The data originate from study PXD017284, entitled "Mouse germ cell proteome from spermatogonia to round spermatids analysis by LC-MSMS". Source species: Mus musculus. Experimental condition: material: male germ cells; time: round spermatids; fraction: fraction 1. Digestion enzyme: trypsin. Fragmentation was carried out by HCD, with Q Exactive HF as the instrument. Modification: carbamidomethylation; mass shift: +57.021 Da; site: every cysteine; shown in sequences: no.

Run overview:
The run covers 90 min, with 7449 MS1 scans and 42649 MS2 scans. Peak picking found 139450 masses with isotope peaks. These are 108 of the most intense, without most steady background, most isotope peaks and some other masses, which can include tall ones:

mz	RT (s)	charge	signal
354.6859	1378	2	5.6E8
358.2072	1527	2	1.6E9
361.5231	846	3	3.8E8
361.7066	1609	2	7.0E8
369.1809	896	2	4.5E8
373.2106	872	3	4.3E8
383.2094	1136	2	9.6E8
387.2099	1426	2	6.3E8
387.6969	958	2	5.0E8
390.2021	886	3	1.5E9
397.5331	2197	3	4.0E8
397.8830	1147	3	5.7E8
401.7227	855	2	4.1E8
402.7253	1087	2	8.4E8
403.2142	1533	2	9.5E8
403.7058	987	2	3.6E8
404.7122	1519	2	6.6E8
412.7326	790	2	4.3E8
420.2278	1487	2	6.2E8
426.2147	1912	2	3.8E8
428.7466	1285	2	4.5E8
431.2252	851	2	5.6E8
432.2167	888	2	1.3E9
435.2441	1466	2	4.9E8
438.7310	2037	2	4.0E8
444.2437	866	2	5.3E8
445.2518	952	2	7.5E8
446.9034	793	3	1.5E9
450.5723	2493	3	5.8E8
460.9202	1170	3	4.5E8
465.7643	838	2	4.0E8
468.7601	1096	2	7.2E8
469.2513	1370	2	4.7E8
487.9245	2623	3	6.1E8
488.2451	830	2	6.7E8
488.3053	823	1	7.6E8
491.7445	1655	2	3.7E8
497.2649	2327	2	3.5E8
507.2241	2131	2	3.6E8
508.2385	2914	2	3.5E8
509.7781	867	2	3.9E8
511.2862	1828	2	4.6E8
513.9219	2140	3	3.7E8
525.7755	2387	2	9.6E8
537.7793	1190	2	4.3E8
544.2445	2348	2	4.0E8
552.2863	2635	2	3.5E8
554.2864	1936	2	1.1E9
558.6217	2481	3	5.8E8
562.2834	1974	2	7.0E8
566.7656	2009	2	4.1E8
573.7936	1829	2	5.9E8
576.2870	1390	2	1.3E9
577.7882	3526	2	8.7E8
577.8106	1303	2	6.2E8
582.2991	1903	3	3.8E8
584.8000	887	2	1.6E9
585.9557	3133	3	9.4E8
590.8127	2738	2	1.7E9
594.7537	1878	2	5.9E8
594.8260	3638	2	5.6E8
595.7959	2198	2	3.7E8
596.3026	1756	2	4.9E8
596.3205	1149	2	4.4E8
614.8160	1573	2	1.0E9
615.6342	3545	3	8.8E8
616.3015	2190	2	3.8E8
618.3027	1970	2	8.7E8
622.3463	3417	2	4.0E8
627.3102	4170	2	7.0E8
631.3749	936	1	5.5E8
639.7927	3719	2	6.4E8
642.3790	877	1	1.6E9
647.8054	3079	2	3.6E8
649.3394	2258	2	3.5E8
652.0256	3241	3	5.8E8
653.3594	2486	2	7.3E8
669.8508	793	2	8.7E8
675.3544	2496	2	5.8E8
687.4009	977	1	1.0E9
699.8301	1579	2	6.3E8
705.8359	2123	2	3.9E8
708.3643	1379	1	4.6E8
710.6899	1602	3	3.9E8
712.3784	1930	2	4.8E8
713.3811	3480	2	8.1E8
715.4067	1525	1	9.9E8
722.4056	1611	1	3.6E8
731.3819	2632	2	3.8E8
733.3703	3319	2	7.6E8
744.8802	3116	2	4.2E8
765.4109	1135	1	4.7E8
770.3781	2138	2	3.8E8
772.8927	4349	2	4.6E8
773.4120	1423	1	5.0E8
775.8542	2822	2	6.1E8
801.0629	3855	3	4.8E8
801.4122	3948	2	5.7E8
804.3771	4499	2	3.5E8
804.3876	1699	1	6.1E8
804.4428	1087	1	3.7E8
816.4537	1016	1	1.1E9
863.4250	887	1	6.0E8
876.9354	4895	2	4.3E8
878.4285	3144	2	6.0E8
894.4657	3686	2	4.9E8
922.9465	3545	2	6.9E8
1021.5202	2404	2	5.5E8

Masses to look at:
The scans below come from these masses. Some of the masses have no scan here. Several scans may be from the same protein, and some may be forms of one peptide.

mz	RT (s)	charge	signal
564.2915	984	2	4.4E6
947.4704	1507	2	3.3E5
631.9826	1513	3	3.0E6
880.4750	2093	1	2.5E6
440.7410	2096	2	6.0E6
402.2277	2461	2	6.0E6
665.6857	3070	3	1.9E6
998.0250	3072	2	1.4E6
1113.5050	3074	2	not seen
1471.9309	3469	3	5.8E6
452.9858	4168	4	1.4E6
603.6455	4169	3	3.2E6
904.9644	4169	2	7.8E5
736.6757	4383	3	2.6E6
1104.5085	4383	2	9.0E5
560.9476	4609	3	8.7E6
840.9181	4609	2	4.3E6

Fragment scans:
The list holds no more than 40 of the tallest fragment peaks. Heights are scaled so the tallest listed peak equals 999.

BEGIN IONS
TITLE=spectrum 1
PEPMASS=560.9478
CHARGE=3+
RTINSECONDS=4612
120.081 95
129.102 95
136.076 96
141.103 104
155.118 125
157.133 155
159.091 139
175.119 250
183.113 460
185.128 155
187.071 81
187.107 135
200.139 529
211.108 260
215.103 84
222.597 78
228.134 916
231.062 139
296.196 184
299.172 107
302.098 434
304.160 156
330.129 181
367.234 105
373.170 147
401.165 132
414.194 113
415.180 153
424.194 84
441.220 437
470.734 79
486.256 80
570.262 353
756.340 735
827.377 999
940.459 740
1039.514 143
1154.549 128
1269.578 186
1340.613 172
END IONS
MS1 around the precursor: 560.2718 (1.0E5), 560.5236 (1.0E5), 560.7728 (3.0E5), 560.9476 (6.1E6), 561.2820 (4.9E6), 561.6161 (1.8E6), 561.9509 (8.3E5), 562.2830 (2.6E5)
Candidates, best first:
* INLADDVLAWEHER, 0.99
Fragment matches:
| m/z | ion |
|---|---|
| 157.133 | int LA-CO |
| 159.091 | imm(W) |
| 175.119 | y(1) |
| 185.128 | int LA |
| 187.071 | int AD |
| 187.107 | int DV-CO |
| 200.139 | a(2) |
| 211.108 | b(2)-NH3 |
| 215.103 | int DV |
| 228.134 | b(2) |
| 231.062 | int DD |
| 299.172 | int NLA |
| 302.098 | int ADD |
| 304.160 | y(2) |
| 330.129 | int DDV |
| 401.165 | int ADDV |
| 414.194 | y(6)++ |
| 415.180 | int LADD |
| 424.194 | y(3)-NH3 |
| 441.220 | y(3) |
| 470.734 | y(7)++ |
| 570.262 | y(4) |
| 756.340 | y(5) |
| 827.377 | y(6) |
| 940.459 | y(7) |
| 1154.549 | y(9) |
| 1269.578 | y(10) |
| 1340.613 | y(11) |

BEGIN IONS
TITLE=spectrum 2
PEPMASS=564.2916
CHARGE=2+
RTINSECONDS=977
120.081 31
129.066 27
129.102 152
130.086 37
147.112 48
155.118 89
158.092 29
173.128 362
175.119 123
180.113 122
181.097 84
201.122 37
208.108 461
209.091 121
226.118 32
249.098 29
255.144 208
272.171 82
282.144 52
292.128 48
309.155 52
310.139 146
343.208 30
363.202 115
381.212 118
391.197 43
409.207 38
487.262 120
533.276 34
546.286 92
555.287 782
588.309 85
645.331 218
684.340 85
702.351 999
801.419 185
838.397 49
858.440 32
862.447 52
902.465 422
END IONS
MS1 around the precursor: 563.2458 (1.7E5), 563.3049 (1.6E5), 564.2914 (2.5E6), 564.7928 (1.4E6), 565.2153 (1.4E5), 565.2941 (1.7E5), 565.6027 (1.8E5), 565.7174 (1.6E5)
Candidates, best first:
* QPTVGGTGSAPR, 0.99
Fragment matches:
| m/z | ion |
|---|---|
| 158.092 | y(1)-NH3 |
| 173.128 | int TV-CO |
| 175.119 | y(1) |
| 201.122 | int TV |
| 208.108 | b(2)-H2O |
| 209.091 | b(2)-NH3 |
| 226.118 | b(2) |
| 255.144 | y(2)-NH3 |
| 272.171 | y(2) |
| 309.155 | b(3)-H2O |
| 310.139 | b(3)-NH3 |
| 343.208 | y(3) |
| 409.207 | b(4)-NH3 |
| 487.262 | y(5) |
| 555.287 | prec-H2O++ |
| 588.309 | y(6) |
| 645.331 | y(7) |
| 684.340 | y(8)-H2O |
| 702.351 | y(8) |
| 801.419 | y(9) |
| 838.397 | b(10)-H2O |
| 902.465 | y(10) |

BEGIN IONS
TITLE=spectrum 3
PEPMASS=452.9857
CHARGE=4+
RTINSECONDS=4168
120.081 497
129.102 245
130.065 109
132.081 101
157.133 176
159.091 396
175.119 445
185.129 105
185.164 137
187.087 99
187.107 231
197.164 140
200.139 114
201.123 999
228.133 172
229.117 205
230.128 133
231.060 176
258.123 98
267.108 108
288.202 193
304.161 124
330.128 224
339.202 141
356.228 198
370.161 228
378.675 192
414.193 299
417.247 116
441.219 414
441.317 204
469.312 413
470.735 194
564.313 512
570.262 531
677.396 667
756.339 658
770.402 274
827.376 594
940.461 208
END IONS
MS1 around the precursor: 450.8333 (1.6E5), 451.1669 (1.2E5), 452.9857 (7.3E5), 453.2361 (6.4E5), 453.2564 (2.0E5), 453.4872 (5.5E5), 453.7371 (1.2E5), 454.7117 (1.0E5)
Against scan 1, this peptide measures about 128.09 Da heavier. The peaks in common include that scan's y(2), y(3), y(4), y(5), y(6), y(6)++, y(7) and y(7)++. Moved by the same mass: scan 1's b(2) to 356.228 (b(3) here).
Candidates, best first:
* KINLADDVLAWEHER, 0.99
Fragment matches:
| m/z | ion |
|---|---|
| 157.133 | int LA-CO |
| 159.091 | imm(W) |
| 175.119 | y(1) |
| 185.129 | int LA |
| 200.139 | int IN-CO |
| 228.133 | int IN |
| 230.128 | int AW-CO |
| 231.060 | int DD |
| 258.123 | int AW |
| 267.108 | int EH |
| 304.161 | y(2) |
| 330.128 | int DDV |
| 339.202 | b(3)-NH3 |
| 356.228 | b(3) |
| 370.161 | y(5)-NH3++ |
| 378.675 | y(5)++ |
| 414.193 | y(6)++ |
| 441.219 | y(3) |
| 441.317 | a(4) |
| 469.312 | b(4) |
| 470.735 | y(7)++ |
| 570.262 | y(4) |
| 756.339 | y(5) |
| 770.402 | b(7) |
| 827.376 | y(6) |
| 940.461 | y(7) |

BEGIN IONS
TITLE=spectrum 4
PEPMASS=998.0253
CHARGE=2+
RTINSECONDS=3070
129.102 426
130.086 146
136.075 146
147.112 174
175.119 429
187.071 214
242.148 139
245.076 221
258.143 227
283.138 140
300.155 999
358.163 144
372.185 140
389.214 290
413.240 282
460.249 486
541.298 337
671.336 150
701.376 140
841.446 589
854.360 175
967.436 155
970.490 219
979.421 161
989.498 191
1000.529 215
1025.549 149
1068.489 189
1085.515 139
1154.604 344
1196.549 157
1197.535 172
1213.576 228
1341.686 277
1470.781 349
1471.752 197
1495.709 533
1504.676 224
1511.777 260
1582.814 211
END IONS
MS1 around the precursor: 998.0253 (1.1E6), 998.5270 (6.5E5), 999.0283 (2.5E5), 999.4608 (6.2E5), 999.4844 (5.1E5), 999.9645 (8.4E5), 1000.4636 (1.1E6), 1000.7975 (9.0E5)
Candidates, best first:
* DALLAGLKQDEPGQVANQK, 0.99
Fragment matches:
| m/z | ion |
|---|---|
| 129.102 | y(1)-H2O |
| 130.086 | y(1)-NH3 |
| 147.112 | y(1) |
| 187.071 | b(2) |
| 242.148 | int LAG |
| 245.076 | int DE |
| 258.143 | y(2)-NH3 |
| 283.138 | int PGQ |
| 300.155 | b(3) |
| 372.185 | y(3)-NH3 |
| 389.214 | y(3) |
| 413.240 | b(4) |
| 460.249 | y(4) |
| 541.298 | b(6) |
| 671.336 | y(12)++ |
| 841.446 | y(8) |
| 970.490 | y(9) |
| 989.498 | prec-NH3++ |
| 1025.549 | b(10) |
| 1068.489 | y(10)-NH3 |
| 1085.515 | y(10) |
| 1154.604 | b(11) |
| 1196.549 | y(11)-NH3 |
| 1213.576 | y(11) |
| 1341.686 | y(12) |
| 1511.777 | y(14) |
| 1582.814 | y(15) |

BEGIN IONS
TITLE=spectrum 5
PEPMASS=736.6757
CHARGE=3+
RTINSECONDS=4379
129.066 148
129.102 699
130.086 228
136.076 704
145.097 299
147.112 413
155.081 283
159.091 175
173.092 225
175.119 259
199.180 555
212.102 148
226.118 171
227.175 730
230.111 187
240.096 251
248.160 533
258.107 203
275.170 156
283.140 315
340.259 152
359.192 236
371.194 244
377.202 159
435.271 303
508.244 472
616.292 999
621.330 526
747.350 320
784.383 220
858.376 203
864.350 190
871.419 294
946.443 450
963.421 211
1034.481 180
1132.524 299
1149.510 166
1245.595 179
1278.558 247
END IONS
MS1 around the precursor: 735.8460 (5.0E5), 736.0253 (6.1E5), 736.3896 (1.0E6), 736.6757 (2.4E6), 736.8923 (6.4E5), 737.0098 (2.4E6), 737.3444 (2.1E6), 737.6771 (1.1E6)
Candidates, best first:
* ATQLEQMKEDYSYIMETK, 0.99
Fragment matches:
| m/z | ion |
|---|---|
| 129.102 | y(1)-H2O |
| 130.086 | y(1)-NH3 |
| 136.076 | imm(Y) |
| 145.097 | a(2) |
| 147.112 | y(1) |
| 155.081 | b(2)-H2O |
| 173.092 | b(2) |
| 212.102 | int TQ-H2O |
| 230.111 | int TQ |
| 240.096 | int EQ-H2O |
| 248.160 | y(2) |
| 258.107 | int EQ |
| 283.140 | b(3)-H2O |
| 359.192 | y(3)-H2O |
| 371.194 | int QLE |
| 377.202 | y(3) |
| 508.244 | y(4) |
| 621.330 | y(5) |
| 784.383 | y(6) |
| 871.419 | y(7) |
| 1034.481 | y(8) |
| 1149.510 | y(9) |
| 1278.558 | y(10) |

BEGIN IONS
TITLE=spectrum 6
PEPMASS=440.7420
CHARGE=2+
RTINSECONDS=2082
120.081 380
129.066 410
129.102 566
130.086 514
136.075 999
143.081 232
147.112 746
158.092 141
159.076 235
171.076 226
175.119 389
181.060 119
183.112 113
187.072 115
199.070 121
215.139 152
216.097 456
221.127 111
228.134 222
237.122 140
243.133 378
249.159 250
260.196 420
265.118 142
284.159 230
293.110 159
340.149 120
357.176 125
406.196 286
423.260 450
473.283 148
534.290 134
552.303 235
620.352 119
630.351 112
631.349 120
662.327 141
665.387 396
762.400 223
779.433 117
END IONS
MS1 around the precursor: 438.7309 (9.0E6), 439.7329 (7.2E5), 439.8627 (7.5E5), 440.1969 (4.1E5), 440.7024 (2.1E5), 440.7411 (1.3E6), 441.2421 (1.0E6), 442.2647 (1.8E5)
Candidates, best first:
* TNLEYLK, 0.99
Fragment matches:
| m/z | ion |
|---|---|
| 129.102 | y(1)-H2O |
| 130.086 | y(1)-NH3 |
| 136.075 | imm(Y) |
| 147.112 | y(1) |
| 199.070 | b(2)-NH3 |
| 215.139 | int LE-CO |
| 216.097 | b(2) |
| 228.134 | int NL |
| 243.133 | int LE |
| 260.196 | y(2) |
| 357.176 | int NLE |
| 406.196 | int LEY |
| 423.260 | y(3) |
| 534.290 | y(4)-H2O |
| 552.303 | y(4) |
| 665.387 | y(5) |
| 762.400 | y(6)-NH3 |
| 779.433 | y(6) |

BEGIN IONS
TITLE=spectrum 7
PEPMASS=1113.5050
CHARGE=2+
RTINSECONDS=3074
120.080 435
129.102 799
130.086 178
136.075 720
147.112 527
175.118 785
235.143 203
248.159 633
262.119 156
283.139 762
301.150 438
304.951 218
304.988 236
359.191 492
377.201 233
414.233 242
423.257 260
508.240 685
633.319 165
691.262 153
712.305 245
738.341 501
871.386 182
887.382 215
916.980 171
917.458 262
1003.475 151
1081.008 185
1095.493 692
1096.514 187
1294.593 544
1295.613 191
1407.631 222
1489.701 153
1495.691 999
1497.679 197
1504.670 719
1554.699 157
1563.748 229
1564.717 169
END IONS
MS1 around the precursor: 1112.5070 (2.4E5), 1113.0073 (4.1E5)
Candidates, best first:
* ATQLEQM(+15.99)KEDYSYIMETK at M+2, 0.75
* ATQLEQ(+0.98)M(+15.99)KEDYSYIMETK at M+1, 0.10
Fragment matches under the best match:
| m/z | ion |
|---|---|
| 129.102 | y(1)-H2O |
| 130.086 | y(1)-NH3 |
| 136.075 | imm(Y) |
| 147.112 | y(1) |
| 248.159 | y(2) |
| 283.139 | b(3)-H2O |
| 301.150 | b(3) |
| 359.191 | y(3)-H2O |
| 377.201 | y(3) |
| 414.233 | b(4) |
| 508.240 | y(4) |
| 712.305 | b(12)-NH3++ |

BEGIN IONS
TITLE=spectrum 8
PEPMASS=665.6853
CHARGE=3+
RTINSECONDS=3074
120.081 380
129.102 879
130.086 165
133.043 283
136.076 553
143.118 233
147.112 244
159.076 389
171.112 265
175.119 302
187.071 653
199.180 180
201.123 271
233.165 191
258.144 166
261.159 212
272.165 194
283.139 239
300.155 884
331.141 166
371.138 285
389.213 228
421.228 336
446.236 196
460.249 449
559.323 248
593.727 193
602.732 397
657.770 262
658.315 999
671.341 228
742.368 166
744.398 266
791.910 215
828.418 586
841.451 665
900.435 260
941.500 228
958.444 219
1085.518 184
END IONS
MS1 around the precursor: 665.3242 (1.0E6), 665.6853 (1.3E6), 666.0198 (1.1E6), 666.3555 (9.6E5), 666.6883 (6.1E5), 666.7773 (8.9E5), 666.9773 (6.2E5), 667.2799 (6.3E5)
Same neutral mass as scan 4, at another charge and at about the same time. Shared peaks include scan 4's b(2), b(3), y(1), y(3), y(4), y(8), y(10) and y(12)++.
Candidates, best first:
* DALLAGLKQDEPGQVANQK, 0.99
Fragment matches:
| m/z | ion |
|---|---|
| 129.102 | y(1)-H2O |
| 130.086 | y(1)-NH3 |
| 143.118 | int GL-CO |
| 147.112 | y(1) |
| 159.076 | a(2) |
| 171.112 | int GL |
| 187.071 | b(2) |
| 258.144 | y(2)-NH3 |
| 283.139 | int PGQ |
| 300.155 | b(3) |
| 389.213 | y(3) |
| 421.228 | y(8)++ |
| 460.249 | y(4) |
| 559.323 | y(5) |
| 671.341 | y(12)++ |
| 744.398 | y(7) |
| 791.910 | y(15)++ |
| 841.451 | y(8) |
| 1085.518 | y(10) |

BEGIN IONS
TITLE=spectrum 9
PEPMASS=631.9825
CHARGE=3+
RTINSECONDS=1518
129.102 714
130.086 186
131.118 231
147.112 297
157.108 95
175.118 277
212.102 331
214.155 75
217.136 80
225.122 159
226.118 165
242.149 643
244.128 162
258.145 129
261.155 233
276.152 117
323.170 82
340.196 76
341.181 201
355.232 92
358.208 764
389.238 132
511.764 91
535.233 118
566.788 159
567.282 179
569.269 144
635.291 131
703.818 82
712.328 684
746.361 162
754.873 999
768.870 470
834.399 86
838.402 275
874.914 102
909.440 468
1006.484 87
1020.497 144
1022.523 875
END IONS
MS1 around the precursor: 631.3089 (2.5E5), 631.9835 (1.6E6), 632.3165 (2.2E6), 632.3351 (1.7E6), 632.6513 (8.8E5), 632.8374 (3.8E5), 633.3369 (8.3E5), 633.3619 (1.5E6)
Candidates, best first:
* RPAEDNDRDTVPGIPNK, 0.90
Fragment matches:
| m/z | ion |
|---|---|
| 129.102 | y(1)-H2O |
| 130.086 | y(1)-NH3 |
| 147.112 | y(1) |
| 244.128 | y(2)-NH3 |
| 261.155 | y(2) |
| 340.196 | y(3)-H2O |
| 341.181 | y(3)-NH3 |
| 358.208 | y(3) |
| 535.233 | b(9)++ |
| 569.269 | b(5) |
| 635.291 | b(11)++ |
| 703.818 | b(13)-NH3++ |
| 712.328 | b(13)++ |
| 768.870 | b(14)++ |

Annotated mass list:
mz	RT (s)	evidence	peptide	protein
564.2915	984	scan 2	QPTVGGTGSAPR	Arid2
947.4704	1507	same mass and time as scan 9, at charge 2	RPAEDNDRDTVPGIPNK	Arid2
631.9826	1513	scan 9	RPAEDNDRDTVPGIPNK	Arid2
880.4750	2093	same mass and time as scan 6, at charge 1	TNLEYLK	Smc6
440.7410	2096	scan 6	TNLEYLK	Smc6
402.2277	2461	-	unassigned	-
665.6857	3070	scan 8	DALLAGLKQDEPGQVANQK	Arid2
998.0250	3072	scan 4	DALLAGLKQDEPGQVANQK	Arid2
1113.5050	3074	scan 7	ATQLEQM(+15.99)KEDYSYIMETK at M+2 (uncertain)	Smc6
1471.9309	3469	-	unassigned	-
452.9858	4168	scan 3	KINLADDVLAWEHER	Ncln
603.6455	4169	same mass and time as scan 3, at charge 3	KINLADDVLAWEHER	Ncln
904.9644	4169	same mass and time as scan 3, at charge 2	KINLADDVLAWEHER	Ncln
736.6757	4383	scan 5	ATQLEQMKEDYSYIMETK	Smc6
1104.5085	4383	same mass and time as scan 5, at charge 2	ATQLEQMKEDYSYIMETK	Smc6
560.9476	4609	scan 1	INLADDVLAWEHER	Ncln
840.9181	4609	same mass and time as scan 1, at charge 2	INLADDVLAWEHER	Ncln

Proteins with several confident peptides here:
- Scans 1 and 3: 2 peptides of BOS complex subunit NCLN (Ncln, Q8VCM8). These scans cover residues 360-374 of its 563 residues.
- Scans 2, 4, 8 and 9: 3 peptides of AT-rich interactive domain-containing protein 2 (Arid2, E9Q7E2). These scans cover residues 1511-1527, 1688-1706 and 1711-1722 of its 1828 residues.
- Scans 5, 6 and 7: 2 peptides of Structural maintenance of chromosomes protein 6 (Smc6, Q924W5). These scans cover residues 219-236 and 275-281 of its 1097 residues.